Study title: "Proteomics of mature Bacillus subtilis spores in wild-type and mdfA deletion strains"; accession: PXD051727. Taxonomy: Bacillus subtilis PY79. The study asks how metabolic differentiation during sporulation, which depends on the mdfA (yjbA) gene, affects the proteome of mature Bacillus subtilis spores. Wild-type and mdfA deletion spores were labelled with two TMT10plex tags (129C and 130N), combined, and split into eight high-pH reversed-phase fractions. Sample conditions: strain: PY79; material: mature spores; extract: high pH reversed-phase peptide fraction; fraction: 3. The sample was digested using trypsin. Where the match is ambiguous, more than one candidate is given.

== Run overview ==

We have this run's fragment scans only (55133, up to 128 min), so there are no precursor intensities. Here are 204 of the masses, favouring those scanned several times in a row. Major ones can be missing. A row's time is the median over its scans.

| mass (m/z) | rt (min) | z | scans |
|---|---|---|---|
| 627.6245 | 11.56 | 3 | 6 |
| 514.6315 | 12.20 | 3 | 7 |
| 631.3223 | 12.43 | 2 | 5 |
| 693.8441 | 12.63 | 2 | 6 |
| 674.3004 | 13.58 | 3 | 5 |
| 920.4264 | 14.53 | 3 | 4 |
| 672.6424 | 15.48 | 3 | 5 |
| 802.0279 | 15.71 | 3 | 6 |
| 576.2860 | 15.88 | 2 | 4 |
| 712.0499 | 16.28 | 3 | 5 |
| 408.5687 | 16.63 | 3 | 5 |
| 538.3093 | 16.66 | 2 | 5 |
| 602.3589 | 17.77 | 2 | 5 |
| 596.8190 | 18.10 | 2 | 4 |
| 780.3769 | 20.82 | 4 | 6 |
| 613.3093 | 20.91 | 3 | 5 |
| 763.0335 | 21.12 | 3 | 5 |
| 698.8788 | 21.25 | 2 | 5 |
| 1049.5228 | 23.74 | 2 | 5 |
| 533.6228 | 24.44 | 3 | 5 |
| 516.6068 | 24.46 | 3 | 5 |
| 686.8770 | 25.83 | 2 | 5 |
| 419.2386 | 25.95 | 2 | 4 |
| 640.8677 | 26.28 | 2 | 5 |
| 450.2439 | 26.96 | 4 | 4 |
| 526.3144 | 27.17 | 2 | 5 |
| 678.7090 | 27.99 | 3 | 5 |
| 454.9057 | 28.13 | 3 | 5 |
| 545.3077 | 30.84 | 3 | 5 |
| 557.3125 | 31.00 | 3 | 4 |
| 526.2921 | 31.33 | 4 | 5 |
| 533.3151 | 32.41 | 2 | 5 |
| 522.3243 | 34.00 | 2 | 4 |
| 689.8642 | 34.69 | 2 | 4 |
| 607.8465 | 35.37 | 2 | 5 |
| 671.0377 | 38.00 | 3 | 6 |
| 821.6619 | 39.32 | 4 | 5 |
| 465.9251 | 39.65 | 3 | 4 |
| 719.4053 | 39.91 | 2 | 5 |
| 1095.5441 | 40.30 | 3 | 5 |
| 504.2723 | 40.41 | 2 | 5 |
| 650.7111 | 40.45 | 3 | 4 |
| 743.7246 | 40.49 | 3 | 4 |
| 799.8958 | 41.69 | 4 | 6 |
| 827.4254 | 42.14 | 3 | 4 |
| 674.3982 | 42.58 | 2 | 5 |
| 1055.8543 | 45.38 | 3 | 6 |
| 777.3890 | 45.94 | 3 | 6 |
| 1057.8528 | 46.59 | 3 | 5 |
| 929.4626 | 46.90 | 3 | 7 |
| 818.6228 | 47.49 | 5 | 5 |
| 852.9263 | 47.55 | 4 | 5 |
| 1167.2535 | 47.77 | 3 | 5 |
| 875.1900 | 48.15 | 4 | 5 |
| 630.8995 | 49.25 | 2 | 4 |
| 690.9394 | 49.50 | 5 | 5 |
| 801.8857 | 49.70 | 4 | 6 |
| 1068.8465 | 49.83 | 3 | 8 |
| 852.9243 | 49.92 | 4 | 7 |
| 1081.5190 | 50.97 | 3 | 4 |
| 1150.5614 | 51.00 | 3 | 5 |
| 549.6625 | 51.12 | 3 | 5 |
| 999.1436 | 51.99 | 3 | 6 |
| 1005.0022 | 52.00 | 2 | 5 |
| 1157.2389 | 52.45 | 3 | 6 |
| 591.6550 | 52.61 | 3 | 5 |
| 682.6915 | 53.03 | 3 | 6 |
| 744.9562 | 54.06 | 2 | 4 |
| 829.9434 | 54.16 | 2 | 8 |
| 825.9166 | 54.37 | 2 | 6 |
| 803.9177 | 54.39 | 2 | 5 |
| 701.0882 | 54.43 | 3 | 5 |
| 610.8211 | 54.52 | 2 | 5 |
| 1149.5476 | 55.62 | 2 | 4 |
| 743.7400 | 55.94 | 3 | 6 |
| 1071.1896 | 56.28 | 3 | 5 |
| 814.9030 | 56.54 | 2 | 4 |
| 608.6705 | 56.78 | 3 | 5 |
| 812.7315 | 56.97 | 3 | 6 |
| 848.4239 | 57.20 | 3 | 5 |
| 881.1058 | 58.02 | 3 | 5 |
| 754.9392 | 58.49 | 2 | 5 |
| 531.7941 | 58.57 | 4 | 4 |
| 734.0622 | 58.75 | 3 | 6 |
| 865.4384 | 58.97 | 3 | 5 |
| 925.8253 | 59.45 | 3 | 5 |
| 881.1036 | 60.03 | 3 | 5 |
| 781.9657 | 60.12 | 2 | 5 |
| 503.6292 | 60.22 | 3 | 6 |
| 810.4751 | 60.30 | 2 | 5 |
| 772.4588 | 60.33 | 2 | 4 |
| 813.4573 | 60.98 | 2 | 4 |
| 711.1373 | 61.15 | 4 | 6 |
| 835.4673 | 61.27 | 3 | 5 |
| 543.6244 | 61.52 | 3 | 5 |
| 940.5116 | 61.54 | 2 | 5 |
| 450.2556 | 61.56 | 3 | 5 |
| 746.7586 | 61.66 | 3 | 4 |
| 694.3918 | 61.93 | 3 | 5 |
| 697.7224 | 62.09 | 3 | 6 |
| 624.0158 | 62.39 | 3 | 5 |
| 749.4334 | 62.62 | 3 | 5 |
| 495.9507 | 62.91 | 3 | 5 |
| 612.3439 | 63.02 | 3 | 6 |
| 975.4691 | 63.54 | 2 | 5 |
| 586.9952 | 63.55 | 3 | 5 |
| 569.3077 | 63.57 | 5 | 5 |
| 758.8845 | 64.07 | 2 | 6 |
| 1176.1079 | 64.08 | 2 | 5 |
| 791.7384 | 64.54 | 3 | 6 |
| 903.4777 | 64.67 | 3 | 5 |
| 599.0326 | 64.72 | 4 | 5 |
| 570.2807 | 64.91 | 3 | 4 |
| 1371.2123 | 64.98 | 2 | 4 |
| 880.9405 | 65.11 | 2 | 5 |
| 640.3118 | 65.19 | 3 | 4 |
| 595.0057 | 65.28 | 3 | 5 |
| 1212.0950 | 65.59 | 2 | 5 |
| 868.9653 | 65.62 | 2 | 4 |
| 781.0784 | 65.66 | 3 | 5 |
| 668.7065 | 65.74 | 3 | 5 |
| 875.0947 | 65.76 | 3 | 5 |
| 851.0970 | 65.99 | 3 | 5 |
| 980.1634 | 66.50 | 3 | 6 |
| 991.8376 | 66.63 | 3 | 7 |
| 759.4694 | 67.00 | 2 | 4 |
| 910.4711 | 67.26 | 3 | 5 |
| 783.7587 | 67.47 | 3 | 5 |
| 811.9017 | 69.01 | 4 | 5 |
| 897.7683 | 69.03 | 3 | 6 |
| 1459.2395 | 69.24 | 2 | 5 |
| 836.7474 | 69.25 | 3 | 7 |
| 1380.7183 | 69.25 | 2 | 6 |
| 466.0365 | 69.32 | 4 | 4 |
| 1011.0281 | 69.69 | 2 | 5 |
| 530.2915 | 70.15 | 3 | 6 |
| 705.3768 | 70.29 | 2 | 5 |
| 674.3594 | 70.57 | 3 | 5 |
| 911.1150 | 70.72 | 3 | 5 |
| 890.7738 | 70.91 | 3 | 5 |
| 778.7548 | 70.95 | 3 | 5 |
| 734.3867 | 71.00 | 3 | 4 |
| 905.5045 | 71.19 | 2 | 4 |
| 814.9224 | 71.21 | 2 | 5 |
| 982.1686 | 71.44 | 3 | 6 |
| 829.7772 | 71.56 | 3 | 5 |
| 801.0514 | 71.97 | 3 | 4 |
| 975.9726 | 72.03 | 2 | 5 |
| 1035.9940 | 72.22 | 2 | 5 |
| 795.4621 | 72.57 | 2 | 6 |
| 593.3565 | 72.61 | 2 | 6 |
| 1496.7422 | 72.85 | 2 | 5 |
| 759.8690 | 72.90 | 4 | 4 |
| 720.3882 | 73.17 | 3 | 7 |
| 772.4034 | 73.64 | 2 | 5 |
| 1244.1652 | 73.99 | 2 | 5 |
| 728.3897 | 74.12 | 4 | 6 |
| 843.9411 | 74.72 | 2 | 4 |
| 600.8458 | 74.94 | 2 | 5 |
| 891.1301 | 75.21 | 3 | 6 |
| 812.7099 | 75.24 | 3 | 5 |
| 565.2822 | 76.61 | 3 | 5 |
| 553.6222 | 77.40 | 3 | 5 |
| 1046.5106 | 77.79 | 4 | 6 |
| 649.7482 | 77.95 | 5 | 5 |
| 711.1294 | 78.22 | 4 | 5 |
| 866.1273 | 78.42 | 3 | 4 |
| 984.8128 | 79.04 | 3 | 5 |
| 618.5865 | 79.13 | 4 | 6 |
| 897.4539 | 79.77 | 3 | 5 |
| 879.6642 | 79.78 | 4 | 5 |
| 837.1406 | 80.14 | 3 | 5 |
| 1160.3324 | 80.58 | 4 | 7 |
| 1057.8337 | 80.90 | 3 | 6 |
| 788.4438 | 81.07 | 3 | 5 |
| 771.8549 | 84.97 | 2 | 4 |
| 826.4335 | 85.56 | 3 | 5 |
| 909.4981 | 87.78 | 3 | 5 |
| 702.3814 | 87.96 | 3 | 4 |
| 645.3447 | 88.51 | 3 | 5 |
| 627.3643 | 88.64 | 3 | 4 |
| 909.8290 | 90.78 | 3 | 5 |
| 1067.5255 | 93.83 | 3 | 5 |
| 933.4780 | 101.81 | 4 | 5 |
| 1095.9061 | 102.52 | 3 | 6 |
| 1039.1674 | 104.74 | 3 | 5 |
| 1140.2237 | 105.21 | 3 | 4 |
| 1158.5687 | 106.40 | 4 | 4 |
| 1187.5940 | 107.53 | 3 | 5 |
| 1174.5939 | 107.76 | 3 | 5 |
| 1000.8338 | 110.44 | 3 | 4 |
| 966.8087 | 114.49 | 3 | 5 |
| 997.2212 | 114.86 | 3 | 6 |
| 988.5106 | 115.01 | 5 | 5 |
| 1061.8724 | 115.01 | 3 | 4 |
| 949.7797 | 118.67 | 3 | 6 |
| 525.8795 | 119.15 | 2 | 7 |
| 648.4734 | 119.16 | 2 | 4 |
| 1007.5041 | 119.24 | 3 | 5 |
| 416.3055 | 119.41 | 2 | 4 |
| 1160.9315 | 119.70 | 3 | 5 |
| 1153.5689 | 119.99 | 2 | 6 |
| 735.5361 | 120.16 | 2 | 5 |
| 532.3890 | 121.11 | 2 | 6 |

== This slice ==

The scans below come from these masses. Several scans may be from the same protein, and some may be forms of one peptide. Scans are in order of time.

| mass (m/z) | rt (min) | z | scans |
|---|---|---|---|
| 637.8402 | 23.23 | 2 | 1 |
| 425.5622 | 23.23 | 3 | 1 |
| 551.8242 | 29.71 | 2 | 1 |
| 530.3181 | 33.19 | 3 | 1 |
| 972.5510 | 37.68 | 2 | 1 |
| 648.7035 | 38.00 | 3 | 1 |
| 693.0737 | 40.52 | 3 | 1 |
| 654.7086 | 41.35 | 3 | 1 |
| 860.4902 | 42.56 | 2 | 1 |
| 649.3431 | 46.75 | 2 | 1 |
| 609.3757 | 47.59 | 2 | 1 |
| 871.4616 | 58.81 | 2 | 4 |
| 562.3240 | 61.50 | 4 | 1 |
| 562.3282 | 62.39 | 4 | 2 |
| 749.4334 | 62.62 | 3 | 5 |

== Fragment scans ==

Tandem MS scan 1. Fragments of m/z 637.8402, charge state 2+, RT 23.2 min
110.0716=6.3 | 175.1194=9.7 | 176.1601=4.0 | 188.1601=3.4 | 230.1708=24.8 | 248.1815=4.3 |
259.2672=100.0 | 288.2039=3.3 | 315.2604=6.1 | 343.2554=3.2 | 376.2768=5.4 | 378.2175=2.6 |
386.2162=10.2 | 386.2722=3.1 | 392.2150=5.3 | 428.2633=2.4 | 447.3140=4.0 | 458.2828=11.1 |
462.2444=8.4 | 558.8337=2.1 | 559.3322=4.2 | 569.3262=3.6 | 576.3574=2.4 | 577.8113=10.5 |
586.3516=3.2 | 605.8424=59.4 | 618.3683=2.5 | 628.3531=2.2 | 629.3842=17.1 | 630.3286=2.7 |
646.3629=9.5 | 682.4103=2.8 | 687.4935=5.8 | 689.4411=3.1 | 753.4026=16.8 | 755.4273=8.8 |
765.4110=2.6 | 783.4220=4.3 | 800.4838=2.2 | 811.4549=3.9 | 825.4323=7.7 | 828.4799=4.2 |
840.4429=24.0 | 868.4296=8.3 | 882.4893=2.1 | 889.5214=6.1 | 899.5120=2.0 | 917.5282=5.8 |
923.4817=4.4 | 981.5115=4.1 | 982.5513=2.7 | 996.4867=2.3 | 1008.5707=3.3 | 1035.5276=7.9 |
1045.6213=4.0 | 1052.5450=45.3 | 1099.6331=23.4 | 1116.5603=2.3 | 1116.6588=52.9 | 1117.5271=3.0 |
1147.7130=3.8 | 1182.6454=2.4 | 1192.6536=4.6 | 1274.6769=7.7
Sequences that fit:
#1 (tmt)-LDTSHGM(ox)IR: fairly high, 90%
From: Peptide methionine sulfoxide reductase MsrB (msrB, P54155)
Annotation: p-CH4SO++ at 605.8424; intact tag at 230.1708; b(6) at 840.4429; y(7)-CH4SO at 753.4026; b(2) at 458.2828; y(1) at 175.1194; b(4) at 646.3629; a(5) at 755.4273; y(8)-CH4SO at 868.4296; p at 1274.6769; immonium H at 110.0716; a(1) at 315.2604; b(5)++ at 392.2150; b(7)-CH4SO at 923.4817; b(5) at 783.4220; b(3) at 559.3322; y(2) at 288.2039; b(1) at 343.2554; b(5)-H2O at 765.4110; a(4) at 618.3683; y(4)-CH4SO at 428.2633; b(4)-H2O at 628.3531
Likely also present: (tmt)-RAEIEAK(tmt) [z=2] - y(1) at 376.2768; y(2) at 447.3140; y(3) at 576.3574; b(3) at 586.3516; y(4) at 689.4411; b(5) at 828.4799; y(6) at 889.5214; b(6) at 899.5120

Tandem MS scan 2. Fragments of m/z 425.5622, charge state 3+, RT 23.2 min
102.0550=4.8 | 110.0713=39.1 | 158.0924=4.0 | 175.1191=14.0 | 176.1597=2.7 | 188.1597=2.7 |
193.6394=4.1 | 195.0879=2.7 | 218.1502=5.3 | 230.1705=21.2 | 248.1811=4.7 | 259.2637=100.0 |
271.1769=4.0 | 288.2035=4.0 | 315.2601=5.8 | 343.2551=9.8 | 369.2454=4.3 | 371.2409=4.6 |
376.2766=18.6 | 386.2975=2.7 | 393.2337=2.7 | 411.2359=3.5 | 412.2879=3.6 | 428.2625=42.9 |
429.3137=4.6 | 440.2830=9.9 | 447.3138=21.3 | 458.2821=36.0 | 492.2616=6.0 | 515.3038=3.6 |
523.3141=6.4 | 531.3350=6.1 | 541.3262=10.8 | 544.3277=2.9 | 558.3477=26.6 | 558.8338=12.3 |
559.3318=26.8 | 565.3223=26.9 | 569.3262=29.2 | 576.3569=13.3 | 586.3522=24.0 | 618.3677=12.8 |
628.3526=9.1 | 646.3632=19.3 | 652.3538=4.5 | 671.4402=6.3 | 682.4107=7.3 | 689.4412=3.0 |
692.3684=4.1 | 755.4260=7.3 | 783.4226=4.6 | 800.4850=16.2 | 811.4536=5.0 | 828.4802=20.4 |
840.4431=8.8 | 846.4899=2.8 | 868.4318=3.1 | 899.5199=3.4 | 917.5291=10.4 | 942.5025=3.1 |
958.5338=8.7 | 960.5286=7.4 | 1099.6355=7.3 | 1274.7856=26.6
Same neutral mass as scan 1, in a different charge state and at about the same time. The peaks in common include scan 1's b(1), b(2), b(3), b(4), b(5), b(6), y(1) and y(2).
Sequences that fit:
#1 (tmt)-LDTSHGM(ox)IR: high, 99%
From: Peptide methionine sulfoxide reductase MsrB (msrB, P54155)
Annotation: y(4)-CH4SO at 428.2625; immonium H at 110.0713; b(2) at 458.2821; y(5)-CH4SO at 565.3223; b(3) at 559.3318; intact tag at 230.1705; b(4) at 646.3632; y(1) at 175.1191; a(4) at 618.3677; b(1) at 343.2551; b(4)-H2O at 628.3526; b(6) at 840.4431; a(5) at 755.4260; a(3) at 531.3350; y(4) at 492.2616; a(1) at 315.2601; y(3)-CH4SO at 371.2409; b(5) at 783.4226; y(6)-CH4SO at 652.3538; y(2) at 288.2035; y(2)-NH3 at 271.1769; y(1)-NH3 at 158.0924; y(8)-CH4SO at 868.4318

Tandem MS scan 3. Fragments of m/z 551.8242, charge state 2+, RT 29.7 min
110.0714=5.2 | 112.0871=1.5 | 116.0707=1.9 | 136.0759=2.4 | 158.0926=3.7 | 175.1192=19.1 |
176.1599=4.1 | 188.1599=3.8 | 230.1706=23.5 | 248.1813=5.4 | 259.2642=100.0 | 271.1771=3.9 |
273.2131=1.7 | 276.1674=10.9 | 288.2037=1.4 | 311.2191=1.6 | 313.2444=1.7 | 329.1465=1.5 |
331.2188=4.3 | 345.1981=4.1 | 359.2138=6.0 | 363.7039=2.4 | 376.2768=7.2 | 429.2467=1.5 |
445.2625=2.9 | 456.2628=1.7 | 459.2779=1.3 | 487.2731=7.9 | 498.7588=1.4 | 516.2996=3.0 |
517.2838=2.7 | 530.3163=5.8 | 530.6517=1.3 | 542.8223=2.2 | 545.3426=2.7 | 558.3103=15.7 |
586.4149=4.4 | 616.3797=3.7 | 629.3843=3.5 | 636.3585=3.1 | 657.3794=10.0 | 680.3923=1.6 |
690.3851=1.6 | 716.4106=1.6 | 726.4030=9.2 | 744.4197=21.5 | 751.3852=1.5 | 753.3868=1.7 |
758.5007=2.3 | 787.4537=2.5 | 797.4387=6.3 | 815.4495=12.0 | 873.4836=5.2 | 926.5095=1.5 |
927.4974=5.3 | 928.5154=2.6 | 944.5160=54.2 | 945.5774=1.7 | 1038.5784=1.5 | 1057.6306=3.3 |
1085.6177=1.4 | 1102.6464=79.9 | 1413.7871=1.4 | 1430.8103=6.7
Sequences that fit:
#1 (tmt)-EQAVSALR: high, 99%
From: ATP synthase subunit b (atpF, P37814)
Annotation: p at 1102.6464; intact tag at 230.1706; y(1) at 175.1192; b(3) at 558.3103; b(6) at 815.4495; b(4) at 657.3794; b(5)-H2O at 726.4030; b(2) at 487.2731; b(6)-H2O at 797.4387; b(1) at 359.2138; a(3) at 530.3163; a(1) at 331.2188; y(2)-NH3 at 271.1771; y(1)-NH3 at 158.0926; y(6) at 616.3797; a(4) at 629.3843; y(5) at 545.3426; a(6) at 787.4537; p-H2O++ at 542.8223; y(4)-NH3 at 429.2467; immonium R-NH3 at 112.0871; y(2) at 288.2037; a(2) at 459.2779

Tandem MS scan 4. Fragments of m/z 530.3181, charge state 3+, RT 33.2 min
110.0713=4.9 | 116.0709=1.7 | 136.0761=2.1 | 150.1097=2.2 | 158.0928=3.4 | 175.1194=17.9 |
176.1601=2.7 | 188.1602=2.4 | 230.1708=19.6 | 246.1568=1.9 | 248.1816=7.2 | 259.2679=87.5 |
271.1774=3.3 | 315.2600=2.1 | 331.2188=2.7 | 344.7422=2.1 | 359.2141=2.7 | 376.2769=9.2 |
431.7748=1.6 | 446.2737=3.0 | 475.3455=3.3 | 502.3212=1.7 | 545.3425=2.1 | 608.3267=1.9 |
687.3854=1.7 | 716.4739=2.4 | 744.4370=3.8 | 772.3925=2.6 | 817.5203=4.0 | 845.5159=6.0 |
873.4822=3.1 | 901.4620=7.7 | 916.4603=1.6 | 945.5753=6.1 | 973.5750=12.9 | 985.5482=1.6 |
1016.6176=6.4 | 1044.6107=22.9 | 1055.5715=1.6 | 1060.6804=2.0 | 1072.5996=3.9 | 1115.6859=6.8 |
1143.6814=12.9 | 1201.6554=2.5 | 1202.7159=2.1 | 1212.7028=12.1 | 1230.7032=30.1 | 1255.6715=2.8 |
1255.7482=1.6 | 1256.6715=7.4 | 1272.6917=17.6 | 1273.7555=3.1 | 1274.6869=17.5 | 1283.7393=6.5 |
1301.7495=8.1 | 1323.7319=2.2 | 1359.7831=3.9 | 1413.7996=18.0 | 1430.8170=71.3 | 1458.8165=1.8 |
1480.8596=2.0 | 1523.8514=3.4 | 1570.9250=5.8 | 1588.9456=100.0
Compared with scan 3, the neutral mass is about 486.30 Da heavier. Shared peaks include that scan's b(1), y(1) and y(5). Shifted by that mass: that scan's b(2) to 973.5750 (b(4) here), b(3) to 1044.6107 (b(5) here), b(4) to 1143.6814 (b(6) here), b(6) to 1301.7495 (b(8) here).
Sequences that fit:
#1 (tmt)-EK(tmt)EQAVSALR: high, 99%
From: ATP synthase subunit b (atpF, P37814)
Annotation: p at 1588.9456; b(7) at 1230.7032; b(5) at 1044.6107; intact tag at 230.1708; y(1) at 175.1194; b(6) at 1143.6814; b(4) at 973.5750; b(7)-H2O at 1212.7028; b(8) at 1301.7495; a(6) at 1115.6859; b(8)-H2O at 1283.7393; a(5) at 1016.6176; a(4) at 945.5753; b(3) at 845.5159; a(3) at 817.5203; y(7) at 744.4370; y(1)-NH3 at 158.0928; y(2)-NH3 at 271.1774; y(8) at 873.4822; a(8) at 1273.7555; y(4) at 446.2737; b(1) at 359.2141; a(1) at 331.2188; b(2) at 716.4739; a(7) at 1202.7159; y(5) at 545.3425

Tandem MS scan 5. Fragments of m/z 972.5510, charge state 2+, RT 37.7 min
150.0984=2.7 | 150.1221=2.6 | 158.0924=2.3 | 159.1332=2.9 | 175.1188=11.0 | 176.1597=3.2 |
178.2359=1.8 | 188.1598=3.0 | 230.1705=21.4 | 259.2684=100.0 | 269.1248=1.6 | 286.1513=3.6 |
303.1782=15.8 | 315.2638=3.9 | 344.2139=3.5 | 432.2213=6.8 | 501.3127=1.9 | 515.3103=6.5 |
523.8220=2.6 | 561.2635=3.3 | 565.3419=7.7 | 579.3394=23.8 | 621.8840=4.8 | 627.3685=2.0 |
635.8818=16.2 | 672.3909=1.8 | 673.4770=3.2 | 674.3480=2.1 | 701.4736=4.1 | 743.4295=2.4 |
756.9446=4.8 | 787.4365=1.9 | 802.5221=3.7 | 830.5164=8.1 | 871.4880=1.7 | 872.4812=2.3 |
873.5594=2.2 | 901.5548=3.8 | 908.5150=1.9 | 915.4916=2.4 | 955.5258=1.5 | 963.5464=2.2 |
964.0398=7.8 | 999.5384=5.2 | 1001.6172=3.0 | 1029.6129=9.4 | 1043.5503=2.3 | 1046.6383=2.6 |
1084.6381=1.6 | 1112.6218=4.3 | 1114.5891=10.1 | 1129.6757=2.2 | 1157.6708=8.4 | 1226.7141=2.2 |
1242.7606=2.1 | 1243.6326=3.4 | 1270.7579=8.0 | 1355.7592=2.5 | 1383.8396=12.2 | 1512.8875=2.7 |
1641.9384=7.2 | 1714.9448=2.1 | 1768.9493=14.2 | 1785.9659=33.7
Sequences that fit:
#1 (tmt)-NK(tmt)EAQQLIEEQR: high, 99%
From: ATP synthase subunit b (atpF, P37814)
Annotation: b(6)++ at 579.3394; intact tag at 230.1705; b(7)++ at 635.8818; y(2) at 303.1782; b(8) at 1383.8396; y(1) at 175.1188; y(9) at 1114.5891; b(5) at 1029.6129; b(6) at 1157.6708; b(3) at 830.5164; b(7) at 1270.7579; p-NH3++ at 964.0398; b(10) at 1641.9384; y(3) at 432.2213; b(9)++ at 756.9446; b(2) at 701.4736; b(4) at 901.5548; a(3) at 802.5221; y(2)-NH3 at 286.1513; b(1) at 344.2139; y(10) at 1243.6326; y(4) at 561.2635; a(2) at 673.4770; a(5) at 1001.6172; b(9) at 1512.8875; y(7) at 915.4916; y(1)-NH3 at 158.0924; y(8) at 1043.5503; a(4) at 873.5594; a(6) at 1129.6757; p-H2O++ at 963.5464; y(5) at 674.3480; a(7) at 1242.7606; b(7)-NH3++ at 627.3685; y(6) at 787.4365

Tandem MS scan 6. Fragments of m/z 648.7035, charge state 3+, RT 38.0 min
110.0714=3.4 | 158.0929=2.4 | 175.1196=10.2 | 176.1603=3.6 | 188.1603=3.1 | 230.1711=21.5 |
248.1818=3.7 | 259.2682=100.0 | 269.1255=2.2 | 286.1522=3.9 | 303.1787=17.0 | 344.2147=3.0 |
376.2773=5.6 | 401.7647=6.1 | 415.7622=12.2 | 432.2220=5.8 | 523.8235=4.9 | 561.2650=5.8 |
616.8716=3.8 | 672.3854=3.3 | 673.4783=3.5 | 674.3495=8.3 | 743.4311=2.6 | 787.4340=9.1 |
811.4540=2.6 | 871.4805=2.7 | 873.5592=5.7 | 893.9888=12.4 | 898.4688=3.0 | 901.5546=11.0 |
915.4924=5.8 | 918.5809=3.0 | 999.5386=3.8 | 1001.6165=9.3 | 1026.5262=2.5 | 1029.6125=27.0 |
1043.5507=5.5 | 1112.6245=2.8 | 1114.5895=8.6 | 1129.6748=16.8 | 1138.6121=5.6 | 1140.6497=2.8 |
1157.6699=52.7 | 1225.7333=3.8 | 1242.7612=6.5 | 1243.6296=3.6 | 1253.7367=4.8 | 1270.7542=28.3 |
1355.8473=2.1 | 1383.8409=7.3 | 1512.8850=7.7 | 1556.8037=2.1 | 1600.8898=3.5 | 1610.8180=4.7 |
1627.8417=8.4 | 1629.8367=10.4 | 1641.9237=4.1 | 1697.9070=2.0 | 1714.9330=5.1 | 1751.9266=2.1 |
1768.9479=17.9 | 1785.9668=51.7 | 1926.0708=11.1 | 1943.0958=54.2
Same neutral mass as scan 5, at another charge and at about the same time. Recurring here: scan 5's y(3), y(4), y(5), y(6), y(7), y(8), y(9) and y(10).
Sequences that fit:
#1 (tmt)-NK(tmt)EAQQLIEEQR: high, 99%
From: ATP synthase subunit b (atpF, P37814)
Annotation: b(6) at 1157.6699; b(7) at 1270.7542; b(5) at 1029.6125; intact tag at 230.1711; y(2) at 303.1787; a(6) at 1129.6748; b(3)++ at 415.7622; b(4) at 901.5546; y(1) at 175.1196; a(5) at 1001.6165; y(6) at 787.4340; y(9) at 1114.5895; y(5) at 674.3495; b(9) at 1512.8850; b(8) at 1383.8409; a(7) at 1242.7612; y(4) at 561.2650; y(7) at 915.4924; y(3) at 432.2220; a(4) at 873.5592; y(8) at 1043.5507; b(7)-NH3 at 1253.7367; b(10) at 1641.9237; y(2)-NH3 at 286.1522; y(10) at 1243.6296; a(2) at 673.4783; y(11) at 1600.8898; b(1) at 344.2147; y(7)-NH3 at 898.4688; b(6)-NH3 at 1140.6497; y(8)-NH3 at 1026.5262; y(1)-NH3 at 158.0929; a(8) at 1355.8473

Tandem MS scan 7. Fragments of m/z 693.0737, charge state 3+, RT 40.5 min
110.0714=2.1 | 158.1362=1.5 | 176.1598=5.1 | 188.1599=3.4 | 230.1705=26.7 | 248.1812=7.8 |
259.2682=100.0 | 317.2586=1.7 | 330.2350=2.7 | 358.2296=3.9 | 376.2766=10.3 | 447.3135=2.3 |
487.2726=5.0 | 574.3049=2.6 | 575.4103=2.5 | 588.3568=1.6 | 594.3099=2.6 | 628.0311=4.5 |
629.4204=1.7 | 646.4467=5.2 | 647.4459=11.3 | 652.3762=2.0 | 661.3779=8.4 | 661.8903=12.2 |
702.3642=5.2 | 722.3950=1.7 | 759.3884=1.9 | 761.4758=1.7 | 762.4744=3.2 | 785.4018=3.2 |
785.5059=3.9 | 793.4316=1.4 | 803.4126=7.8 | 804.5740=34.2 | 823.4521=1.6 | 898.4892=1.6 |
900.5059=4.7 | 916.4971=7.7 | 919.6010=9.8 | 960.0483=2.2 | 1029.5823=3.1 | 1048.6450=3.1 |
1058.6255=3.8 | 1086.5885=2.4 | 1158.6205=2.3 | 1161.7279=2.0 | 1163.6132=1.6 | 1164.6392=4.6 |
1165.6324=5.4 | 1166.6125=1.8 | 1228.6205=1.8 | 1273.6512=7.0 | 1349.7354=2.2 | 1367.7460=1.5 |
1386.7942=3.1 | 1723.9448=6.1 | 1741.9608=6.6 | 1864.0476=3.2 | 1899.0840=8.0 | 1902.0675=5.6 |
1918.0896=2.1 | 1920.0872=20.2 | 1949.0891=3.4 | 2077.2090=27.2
Sequences that fit:
#1 (tmt)-QESQTLIEN(deam)AK(tmt)K(tmt): high, 99%
From: ATP synthase subunit b (atpF, P37814)
Annotation: y(3) at 804.5740; p at 2077.2090; intact tag at 230.1705; y(1) at 376.2766; y(4) at 919.6010; b(5) at 803.4126; b(6) at 916.4971; b(9) at 1273.6512; b(4) at 702.3642; b(2) at 487.2726; b(1) at 358.2296; b(5)-H2O at 785.4018; b(7) at 1029.5823; y(5) at 1048.6450; a(1) at 330.2350; b(3) at 574.3049; b(8) at 1158.6205; y(6) at 1161.7279; b(6)-H2O at 898.4892

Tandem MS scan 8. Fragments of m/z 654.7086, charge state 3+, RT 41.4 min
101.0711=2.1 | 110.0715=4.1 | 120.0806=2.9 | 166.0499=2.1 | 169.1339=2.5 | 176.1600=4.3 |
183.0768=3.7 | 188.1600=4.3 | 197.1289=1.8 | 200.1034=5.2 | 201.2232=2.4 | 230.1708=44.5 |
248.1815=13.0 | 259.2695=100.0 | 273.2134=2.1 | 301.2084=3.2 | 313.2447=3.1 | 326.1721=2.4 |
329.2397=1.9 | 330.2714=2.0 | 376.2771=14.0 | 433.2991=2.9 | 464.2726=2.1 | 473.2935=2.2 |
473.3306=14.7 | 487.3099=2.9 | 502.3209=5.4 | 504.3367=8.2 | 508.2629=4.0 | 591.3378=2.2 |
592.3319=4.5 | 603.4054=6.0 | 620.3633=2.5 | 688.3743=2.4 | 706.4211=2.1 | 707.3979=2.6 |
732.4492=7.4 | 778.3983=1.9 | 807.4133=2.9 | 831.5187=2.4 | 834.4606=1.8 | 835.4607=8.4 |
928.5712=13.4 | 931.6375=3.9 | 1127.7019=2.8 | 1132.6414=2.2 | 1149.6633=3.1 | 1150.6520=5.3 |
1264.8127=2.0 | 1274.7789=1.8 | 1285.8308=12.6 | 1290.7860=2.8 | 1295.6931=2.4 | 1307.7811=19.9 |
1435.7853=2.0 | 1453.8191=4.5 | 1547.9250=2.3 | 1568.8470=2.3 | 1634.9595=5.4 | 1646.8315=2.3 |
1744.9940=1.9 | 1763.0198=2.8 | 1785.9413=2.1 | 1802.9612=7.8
Sequences that fit:
#1 AQQSFDK(tmt)PVEVQK(tmt): high, 99%
From: Dihydrolipoyllysine-residue succinyltransferase component of 2-oxoglutarate dehydrogenase complex (odhB, P16263)
Annotation: intact tag at 230.1708; y(1) at 376.2771; y(6) at 928.5712; y(7) at 1285.8308; y(2) at 504.3367; y(4) at 732.4492; y(3) at 603.4054; y(10) at 1634.9595; b(2) at 200.1034; b(2)-NH3 at 183.0768; y(2)-NH3 at 487.3099; immonium F at 120.0806; y(11) at 1763.0198; SFDK(tmt) internal at 707.3979; FDK(tmt) internal at 620.3633; PVE internal at 326.1721; y(5) at 831.5187; b(12)-H2O at 1568.8470; y(9) at 1547.9250; immonium Q at 101.0711; y(11)-H2O at 1744.9940

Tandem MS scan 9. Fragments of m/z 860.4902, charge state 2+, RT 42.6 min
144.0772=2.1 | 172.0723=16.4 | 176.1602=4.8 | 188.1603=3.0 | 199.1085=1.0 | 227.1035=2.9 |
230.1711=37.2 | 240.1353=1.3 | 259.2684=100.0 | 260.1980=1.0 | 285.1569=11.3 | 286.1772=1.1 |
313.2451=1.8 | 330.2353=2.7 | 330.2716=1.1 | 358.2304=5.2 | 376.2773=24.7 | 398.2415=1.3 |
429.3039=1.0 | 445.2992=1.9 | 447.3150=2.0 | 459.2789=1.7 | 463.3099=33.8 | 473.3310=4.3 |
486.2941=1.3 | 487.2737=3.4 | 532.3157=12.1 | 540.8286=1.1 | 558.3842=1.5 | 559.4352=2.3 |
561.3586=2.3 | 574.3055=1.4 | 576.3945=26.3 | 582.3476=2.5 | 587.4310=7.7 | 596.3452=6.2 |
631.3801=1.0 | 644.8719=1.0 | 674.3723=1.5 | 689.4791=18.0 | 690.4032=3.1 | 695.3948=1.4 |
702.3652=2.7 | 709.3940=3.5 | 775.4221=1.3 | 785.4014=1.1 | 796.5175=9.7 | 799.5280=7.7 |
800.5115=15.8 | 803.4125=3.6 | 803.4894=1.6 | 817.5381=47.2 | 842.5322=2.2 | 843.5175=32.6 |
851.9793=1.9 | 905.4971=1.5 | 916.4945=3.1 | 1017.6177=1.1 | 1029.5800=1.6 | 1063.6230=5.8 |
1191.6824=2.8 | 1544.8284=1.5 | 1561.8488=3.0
Sequences that fit:
#1 (tmt)-QESQTLIENAK(tmt) as its M+1 isotope: fairly high, 90%
From: ATP synthase subunit b (atpF, P37814)
Annotation: intact tag at 230.1711; y(1) at 376.2773; b(1) at 358.2304; b(5) at 803.4125; b(2) at 487.2737; y(4) at 690.4032; b(6) at 916.4945; b(4) at 702.3652; a(1) at 330.2353; y(3) at 561.3586; y(2) at 447.3150; a(2) at 459.2789; b(7) at 1029.5800; y(5) at 803.4894; a(4) at 674.3723; b(3) at 574.3055; a(5) at 775.4221; b(5)-H2O at 785.4014; y(7) at 1017.6177; y(2)-H2O at 429.3039

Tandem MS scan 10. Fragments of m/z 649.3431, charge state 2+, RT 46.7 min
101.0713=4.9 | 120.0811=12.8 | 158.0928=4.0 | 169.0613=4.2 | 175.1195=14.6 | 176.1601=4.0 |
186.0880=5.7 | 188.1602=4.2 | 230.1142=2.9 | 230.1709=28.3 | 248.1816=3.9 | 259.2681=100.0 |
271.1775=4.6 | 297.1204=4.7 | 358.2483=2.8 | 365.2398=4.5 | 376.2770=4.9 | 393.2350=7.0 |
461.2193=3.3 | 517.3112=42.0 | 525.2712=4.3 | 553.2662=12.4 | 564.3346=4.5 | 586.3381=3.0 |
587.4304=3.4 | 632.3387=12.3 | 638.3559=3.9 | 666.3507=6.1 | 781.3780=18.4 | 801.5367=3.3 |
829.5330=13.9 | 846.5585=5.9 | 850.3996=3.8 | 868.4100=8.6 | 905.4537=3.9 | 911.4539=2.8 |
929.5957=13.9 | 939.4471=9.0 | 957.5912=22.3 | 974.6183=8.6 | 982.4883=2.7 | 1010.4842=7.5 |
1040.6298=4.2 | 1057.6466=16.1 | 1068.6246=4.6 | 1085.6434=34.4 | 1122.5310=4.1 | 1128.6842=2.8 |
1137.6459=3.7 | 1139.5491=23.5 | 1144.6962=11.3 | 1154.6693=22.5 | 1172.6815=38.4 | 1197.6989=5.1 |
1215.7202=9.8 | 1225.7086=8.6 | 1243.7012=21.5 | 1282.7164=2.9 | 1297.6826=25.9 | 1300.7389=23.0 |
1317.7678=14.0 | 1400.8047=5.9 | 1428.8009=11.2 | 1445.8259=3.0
Sequences that fit:
#1 (tmt)-YC(cam)IN(deam)SAALR: high, 99%
From: Peptide methionine sulfoxide reductase MsrB (msrB, P54155)
Annotation: y(5) at 517.3112; intact tag at 230.1709; p at 1297.6826; b(4) at 781.3780; y(1) at 175.1195; b(2) at 553.2662; y(6) at 632.3387; b(6) at 939.4471; b(5) at 868.4100; b(7) at 1010.4842; b(1) at 393.2350; b(3) at 666.3507; y(2)-NH3 at 271.1775; a(1) at 365.2398; a(2) at 525.2712; y(1)-NH3 at 158.0928; y(8) at 905.4537; a(3) at 638.3559; b(5)-H2O at 850.3996; SAA internal at 230.1142; a(6) at 911.4539; a(7) at 982.4883

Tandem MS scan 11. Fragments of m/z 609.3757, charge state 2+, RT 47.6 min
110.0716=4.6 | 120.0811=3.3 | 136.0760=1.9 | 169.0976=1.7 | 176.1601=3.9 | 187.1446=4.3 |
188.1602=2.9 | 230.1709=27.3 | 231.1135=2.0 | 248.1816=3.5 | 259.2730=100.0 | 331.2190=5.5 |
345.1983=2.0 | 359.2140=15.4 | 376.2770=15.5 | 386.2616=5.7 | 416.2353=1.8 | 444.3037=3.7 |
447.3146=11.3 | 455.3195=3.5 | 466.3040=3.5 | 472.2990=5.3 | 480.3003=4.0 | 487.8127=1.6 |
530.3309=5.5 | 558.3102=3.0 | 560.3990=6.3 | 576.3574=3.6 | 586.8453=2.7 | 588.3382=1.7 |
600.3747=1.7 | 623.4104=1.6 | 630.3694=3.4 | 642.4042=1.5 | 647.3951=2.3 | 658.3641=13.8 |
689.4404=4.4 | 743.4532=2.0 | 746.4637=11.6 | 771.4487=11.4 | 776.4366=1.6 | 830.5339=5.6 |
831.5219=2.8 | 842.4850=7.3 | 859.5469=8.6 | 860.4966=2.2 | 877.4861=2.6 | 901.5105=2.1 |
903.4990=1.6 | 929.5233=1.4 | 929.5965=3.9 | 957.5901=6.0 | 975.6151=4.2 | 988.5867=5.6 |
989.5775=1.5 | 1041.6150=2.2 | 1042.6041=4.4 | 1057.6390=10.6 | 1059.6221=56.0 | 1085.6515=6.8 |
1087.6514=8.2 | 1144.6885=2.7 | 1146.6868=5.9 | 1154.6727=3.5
Sequences that fit:
#1 (tmt)-EIGELAK(tmt): fairly high, 90%
From: Dihydrolipoyllysine-residue succinyltransferase component of 2-oxoglutarate dehydrogenase complex (odhB, P16263)
Annotation: intact tag at 230.1709; y(1) at 376.2770; b(1) at 359.2140; b(4) at 658.3641; y(5) at 746.4637; b(5) at 771.4487; y(2) at 447.3146; y(6) at 859.5469; b(6) at 842.4850; y(3) at 560.3990; a(1) at 331.2190; b(2) at 472.2990; y(4) at 689.4404; a(2) at 444.3037; a(4) at 630.3694; a(5) at 743.4532; p-H2O++ at 600.3747

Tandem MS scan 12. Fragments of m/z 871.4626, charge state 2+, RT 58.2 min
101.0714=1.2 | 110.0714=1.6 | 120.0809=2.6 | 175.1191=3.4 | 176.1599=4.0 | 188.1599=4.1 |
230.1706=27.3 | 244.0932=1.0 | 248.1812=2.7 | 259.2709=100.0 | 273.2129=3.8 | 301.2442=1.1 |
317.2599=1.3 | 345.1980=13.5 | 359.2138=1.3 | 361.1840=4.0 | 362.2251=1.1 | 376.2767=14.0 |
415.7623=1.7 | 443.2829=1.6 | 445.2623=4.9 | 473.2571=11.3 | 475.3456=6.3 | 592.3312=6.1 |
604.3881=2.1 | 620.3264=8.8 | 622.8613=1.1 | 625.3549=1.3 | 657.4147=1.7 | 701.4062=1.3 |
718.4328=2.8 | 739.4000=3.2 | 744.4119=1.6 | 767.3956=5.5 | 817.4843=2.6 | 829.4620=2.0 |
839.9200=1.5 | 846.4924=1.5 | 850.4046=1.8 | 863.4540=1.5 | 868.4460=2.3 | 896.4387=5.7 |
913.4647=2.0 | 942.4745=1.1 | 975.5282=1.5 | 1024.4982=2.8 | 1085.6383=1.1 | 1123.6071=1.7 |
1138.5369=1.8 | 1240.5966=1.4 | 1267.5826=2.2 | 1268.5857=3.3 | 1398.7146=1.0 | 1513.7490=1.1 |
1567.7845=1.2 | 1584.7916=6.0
Sequences that fit:
#1 (tmt)-DQFFEQNEVK(tmt): high, 99%
From: Dihydrolipoyllysine-residue succinyltransferase component of 2-oxoglutarate dehydrogenase complex (odhB, P16263)
Annotation: intact tag at 230.1706; y(1) at 376.2767; b(1) at 345.1980; b(2) at 473.2571; b(3) at 620.3264; y(2) at 475.3456; a(3) at 592.3312; b(5) at 896.4387; b(4) at 767.3956; a(2) at 445.2623; b(8) iso1 at 1268.5857; a(4) at 739.4000; b(6) at 1024.4982; y(4) at 718.4328; immonium F at 120.0809; a(5) at 868.4460; b(8) at 1267.5826; y(3) at 604.3881; y(5)-NH3 at 829.4620; b(7) at 1138.5369; y(6) at 975.5282; y(5) at 846.4924; y(4)-NH3 at 701.4062; immonium Q at 101.0714

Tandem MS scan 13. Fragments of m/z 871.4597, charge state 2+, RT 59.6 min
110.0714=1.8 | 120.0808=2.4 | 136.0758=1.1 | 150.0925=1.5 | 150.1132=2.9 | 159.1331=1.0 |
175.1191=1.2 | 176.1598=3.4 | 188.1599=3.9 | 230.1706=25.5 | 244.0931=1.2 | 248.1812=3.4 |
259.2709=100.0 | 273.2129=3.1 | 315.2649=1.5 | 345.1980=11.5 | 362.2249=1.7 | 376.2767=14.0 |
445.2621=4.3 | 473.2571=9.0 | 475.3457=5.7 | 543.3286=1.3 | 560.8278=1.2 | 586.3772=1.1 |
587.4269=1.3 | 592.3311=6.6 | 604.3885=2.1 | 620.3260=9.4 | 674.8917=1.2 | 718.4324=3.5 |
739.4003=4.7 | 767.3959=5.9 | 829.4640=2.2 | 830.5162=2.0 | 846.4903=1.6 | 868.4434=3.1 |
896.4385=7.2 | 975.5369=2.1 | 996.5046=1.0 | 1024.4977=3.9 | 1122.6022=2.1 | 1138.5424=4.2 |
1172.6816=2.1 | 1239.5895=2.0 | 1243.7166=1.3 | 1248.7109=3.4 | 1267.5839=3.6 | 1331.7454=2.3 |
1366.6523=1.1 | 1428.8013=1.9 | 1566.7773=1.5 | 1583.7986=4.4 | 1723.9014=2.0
The same precursor as scan 12. The peaks in common include scan 12's b(7), b(8), y(1), y(2), y(3), y(4), y(5) and y(6).
Sequences that fit:
#1 (tmt)-DQFFEQNEVK(tmt): high, 99%
From: Dihydrolipoyllysine-residue succinyltransferase component of 2-oxoglutarate dehydrogenase complex (odhB, P16263)
Annotation: intact tag at 230.1706; y(1) at 376.2767; b(1) at 345.1980; b(3) at 620.3260; b(2) at 473.2571; b(5) at 896.4385; a(3) at 592.3311; b(4) at 767.3959; y(2) at 475.3457; a(4) at 739.4003; a(2) at 445.2621; b(7) at 1138.5424; b(6) at 1024.4977; b(8) at 1267.5839; y(4) at 718.4324; a(5) at 868.4434; immonium F at 120.0808; y(5)-NH3 at 829.4640; y(7) at 1122.6022; y(3) at 604.3885; y(6) at 975.5369; a(8) at 1239.5895; y(5) at 846.4903; y(3)-H2O at 586.3772; b(9) at 1366.6523; a(6) at 996.5046

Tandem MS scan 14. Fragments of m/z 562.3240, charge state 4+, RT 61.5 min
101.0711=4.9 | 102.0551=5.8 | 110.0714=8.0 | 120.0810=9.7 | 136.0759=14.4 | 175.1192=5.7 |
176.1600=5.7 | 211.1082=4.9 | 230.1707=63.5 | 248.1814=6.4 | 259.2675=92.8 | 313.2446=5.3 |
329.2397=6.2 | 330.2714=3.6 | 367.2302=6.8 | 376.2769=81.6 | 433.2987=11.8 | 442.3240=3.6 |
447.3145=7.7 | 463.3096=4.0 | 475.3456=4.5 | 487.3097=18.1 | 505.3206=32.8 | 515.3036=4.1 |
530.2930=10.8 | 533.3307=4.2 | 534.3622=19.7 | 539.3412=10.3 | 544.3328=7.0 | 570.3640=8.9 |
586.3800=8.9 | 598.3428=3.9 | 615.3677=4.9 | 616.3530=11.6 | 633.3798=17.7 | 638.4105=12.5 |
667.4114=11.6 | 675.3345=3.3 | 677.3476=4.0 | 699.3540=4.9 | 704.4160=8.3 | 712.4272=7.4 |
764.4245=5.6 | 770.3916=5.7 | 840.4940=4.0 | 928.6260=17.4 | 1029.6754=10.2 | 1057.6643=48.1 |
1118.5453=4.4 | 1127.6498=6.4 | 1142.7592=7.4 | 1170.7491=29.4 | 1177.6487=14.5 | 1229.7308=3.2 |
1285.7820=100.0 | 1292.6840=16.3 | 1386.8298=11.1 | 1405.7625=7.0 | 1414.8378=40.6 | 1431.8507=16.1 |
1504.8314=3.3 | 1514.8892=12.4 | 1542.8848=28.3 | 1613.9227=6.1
Sequences that fit:
#1 (tmt)-VIEK(tmt)ELDEQAQEK(tmt): high, 99%
From: ATP synthase subunit b (atpF, P37814)
Annotation: b(7) at 1285.7820; y(1) at 376.2769; intact tag at 230.1707; b(5) at 1057.6643; y(2) at 505.3206; b(6) at 1170.7491; b(9) at 1542.8848; y(2)-H2O at 487.3097; y(3) at 633.3798; b(4) at 928.6260; a(9) at 1514.8892; y(3)-NH3 at 616.3530; a(5) at 1029.6754; y(4) at 704.4160; a(6) at 1142.7592; b(1) at 329.2397; b(10) at 1613.9227; immonium E at 102.0551; immonium Q at 101.0711; y(3)-H2O at 615.3677; b(2) at 442.3240

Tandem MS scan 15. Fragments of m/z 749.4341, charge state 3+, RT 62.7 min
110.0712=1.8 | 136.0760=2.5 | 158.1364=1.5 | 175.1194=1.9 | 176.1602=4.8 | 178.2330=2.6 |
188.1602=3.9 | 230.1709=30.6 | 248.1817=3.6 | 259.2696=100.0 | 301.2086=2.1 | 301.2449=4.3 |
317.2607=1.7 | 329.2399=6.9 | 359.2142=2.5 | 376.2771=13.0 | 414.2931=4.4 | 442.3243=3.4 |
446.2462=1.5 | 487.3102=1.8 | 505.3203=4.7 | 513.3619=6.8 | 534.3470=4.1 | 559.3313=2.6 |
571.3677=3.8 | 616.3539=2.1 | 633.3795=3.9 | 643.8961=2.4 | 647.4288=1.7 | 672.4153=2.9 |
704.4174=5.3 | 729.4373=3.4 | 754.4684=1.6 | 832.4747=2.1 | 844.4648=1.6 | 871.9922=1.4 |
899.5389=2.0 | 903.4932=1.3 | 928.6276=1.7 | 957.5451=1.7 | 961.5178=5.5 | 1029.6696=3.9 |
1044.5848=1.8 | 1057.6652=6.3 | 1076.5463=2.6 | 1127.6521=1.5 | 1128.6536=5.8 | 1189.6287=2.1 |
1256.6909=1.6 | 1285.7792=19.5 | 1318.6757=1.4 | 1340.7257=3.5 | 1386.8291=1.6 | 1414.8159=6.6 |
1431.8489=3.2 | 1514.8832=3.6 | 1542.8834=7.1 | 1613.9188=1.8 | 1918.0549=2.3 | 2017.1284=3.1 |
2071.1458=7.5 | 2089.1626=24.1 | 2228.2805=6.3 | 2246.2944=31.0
Same neutral mass as scan 14, in a different charge state. Recurring here: that scan's b(5), b(7), b(9), b(10), y(1), y(2), y(3) and y(4).
Sequences that fit:
#1 (tmt)-VIEK(tmt)ELDEQAQEK(tmt): high, 99%
From: ATP synthase subunit b (atpF, P37814)
Annotation: p at 2246.2944; intact tag at 230.1709; b(7) at 1285.7792; y(1) at 376.2771; b(9) at 1542.8834; b(1) at 329.2399; b(8) at 1414.8159; b(5) at 1057.6652; y(6) at 961.5178; y(4) at 704.4174; y(2) at 505.3203; a(1) at 301.2449; a(5) at 1029.6696; y(3) at 633.3795; b(3) at 571.3677; a(9) at 1514.8832; b(2) at 442.3243; IEK(tmt)E internal at 729.4373; y(7) at 1076.5463; y(12) at 1918.0549; y(8) at 1189.6287; y(5) at 832.4747; y(3)-NH3 at 616.3539; b(10) at 1613.9188; y(2)-H2O at 487.3102; b(4) at 928.6276; a(8) at 1386.8291; y(9) at 1318.6757

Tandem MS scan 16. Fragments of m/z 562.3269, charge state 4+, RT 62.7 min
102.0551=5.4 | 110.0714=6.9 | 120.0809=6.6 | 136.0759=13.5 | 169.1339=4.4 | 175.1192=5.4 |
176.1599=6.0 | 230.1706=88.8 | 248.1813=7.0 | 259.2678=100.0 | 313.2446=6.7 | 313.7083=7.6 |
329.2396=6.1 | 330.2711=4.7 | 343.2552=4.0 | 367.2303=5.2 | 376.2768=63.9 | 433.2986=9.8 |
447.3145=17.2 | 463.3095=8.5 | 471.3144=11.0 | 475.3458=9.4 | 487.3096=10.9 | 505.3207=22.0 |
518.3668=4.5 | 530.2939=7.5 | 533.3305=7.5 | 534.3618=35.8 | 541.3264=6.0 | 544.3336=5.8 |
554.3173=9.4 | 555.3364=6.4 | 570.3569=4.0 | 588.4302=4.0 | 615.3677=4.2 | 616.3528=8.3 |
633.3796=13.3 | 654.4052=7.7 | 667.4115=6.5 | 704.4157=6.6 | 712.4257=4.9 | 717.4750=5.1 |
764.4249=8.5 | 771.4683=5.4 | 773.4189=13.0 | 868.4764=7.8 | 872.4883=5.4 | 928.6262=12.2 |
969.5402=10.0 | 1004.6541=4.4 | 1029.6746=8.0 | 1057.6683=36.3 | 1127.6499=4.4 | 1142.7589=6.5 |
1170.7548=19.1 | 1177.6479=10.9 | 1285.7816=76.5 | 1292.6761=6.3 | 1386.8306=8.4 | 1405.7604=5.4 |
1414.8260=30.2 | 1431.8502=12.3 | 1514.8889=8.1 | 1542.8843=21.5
The same neutral mass as scan 15, at another charge and at about the same time. Recurring here: that scan's b(5), b(7), b(8), b(9), y(1), y(2), y(3) and y(4).
Sequences that fit:
#1 (tmt)-VIEK(tmt)ELDEQAQEK(tmt): high, 99%
From: ATP synthase subunit b (atpF, P37814)
Annotation: intact tag at 230.1706; b(7) at 1285.7816; y(1) at 376.2768; b(5) at 1057.6683; b(8) at 1414.8260; y(2) at 505.3207; b(9) at 1542.8843; b(6) at 1170.7548; y(3) at 633.3796; b(4) at 928.6262; y(2)-H2O at 487.3096; a(8) at 1386.8306; y(3)-NH3 at 616.3528; a(9) at 1514.8889; a(5) at 1029.6746; y(4) at 704.4157; a(6) at 1142.7589; b(1) at 329.2396; immonium E at 102.0551; y(3)-H2O at 615.3677

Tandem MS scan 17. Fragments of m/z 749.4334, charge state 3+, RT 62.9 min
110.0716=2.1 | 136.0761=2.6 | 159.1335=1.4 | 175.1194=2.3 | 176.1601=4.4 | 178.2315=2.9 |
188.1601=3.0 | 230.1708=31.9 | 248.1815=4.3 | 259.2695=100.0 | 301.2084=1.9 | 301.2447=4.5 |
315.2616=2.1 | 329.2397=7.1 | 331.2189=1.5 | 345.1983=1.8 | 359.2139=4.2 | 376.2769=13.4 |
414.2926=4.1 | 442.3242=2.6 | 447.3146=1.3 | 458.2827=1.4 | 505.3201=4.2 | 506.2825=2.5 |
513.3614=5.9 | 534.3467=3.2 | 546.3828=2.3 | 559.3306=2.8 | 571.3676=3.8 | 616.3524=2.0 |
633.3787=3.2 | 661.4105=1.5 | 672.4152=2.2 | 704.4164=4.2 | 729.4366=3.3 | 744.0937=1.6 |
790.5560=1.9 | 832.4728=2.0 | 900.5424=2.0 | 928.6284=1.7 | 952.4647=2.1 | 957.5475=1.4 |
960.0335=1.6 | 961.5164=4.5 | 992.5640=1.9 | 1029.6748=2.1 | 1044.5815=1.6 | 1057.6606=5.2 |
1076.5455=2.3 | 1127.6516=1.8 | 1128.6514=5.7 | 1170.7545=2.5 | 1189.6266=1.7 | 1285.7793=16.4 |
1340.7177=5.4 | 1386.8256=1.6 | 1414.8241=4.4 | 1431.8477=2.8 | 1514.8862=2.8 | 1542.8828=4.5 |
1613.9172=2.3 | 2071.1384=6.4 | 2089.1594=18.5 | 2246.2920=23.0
The same neutral mass as scan 16, in a different charge state and at about the same time. Recurring here: scan 16's b(6), b(7), b(8), b(9), y(1), y(2), y(3) and y(4).
Sequences that fit:
#1 (tmt)-VIEK(tmt)ELDEQAQEK(tmt): high, 99%
From: ATP synthase subunit b (atpF, P37814)
Annotation: intact tag at 230.1708; p at 2246.2920; b(7) at 1285.7793; y(1) at 376.2769; b(1) at 329.2397; b(5) at 1057.6606; a(1) at 301.2447; b(9) at 1542.8828; y(6) at 961.5164; b(8) at 1414.8241; y(2) at 505.3201; y(4) at 704.4164; b(3) at 571.3676; IEK(tmt)E internal at 729.4366; y(3) at 633.3787; a(9) at 1514.8862; b(2) at 442.3242; b(6) at 1170.7545; y(7) at 1076.5455; b(10) at 1613.9172; a(5) at 1029.6748; y(5) at 832.4728; y(3)-NH3 at 616.3524; b(4) at 928.6284; y(8) at 1189.6266; a(8) at 1386.8256

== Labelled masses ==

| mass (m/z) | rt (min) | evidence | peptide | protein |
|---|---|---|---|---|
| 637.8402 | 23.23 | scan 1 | (tmt)-LDTSHGM(ox)IR | msrB |
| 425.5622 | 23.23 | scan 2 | (tmt)-LDTSHGM(ox)IR | msrB |
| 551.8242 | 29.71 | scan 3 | (tmt)-EQAVSALR | atpF |
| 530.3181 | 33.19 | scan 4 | (tmt)-EK(tmt)EQAVSALR | atpF |
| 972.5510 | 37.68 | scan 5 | (tmt)-NK(tmt)EAQQLIEEQR | atpF |
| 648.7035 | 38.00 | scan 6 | (tmt)-NK(tmt)EAQQLIEEQR | atpF |
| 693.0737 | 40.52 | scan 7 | (tmt)-QESQTLIEN(deam)AK(tmt)K(tmt) | atpF |
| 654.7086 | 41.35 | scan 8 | AQQSFDK(tmt)PVEVQK(tmt) | odhB |
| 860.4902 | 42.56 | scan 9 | (tmt)-QESQTLIENAK(tmt) as its M+1 isotope | atpF |
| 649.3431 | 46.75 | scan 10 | (tmt)-YC(cam)IN(deam)SAALR | msrB |
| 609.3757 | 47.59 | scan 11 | (tmt)-EIGELAK(tmt) | odhB |
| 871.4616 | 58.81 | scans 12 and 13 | (tmt)-DQFFEQNEVK(tmt) | odhB |
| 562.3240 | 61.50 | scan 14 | (tmt)-VIEK(tmt)ELDEQAQEK(tmt) | atpF |
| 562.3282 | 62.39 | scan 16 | (tmt)-VIEK(tmt)ELDEQAQEK(tmt) | atpF |
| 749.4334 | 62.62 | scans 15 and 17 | (tmt)-VIEK(tmt)ELDEQAQEK(tmt) | atpF |

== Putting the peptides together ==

- Scans 1, 2 and 10: 2 peptides of Peptide methionine sulfoxide reductase MsrB (msrB, P54155). These scans cover residues 79-87 and 114-122 of its 143 residues.
- Scans 3, 4, 5, 6, 7, 9, 14, 15, 16 and 17: 6 peptides of ATP synthase subunit b (atpF, P37814). These scans cover residues 61-72, 80-91, 122-131 and 145-157 of its 170 residues.
- Scans 8, 11, 12 and 13: 3 peptides of Dihydrolipoyllysine-residue succinyltransferase component of 2-oxoglutarate dehydrogenase complex (odhB, P16263). These scans cover residues 179-191, 233-242 and 309-315 of its 417 residues.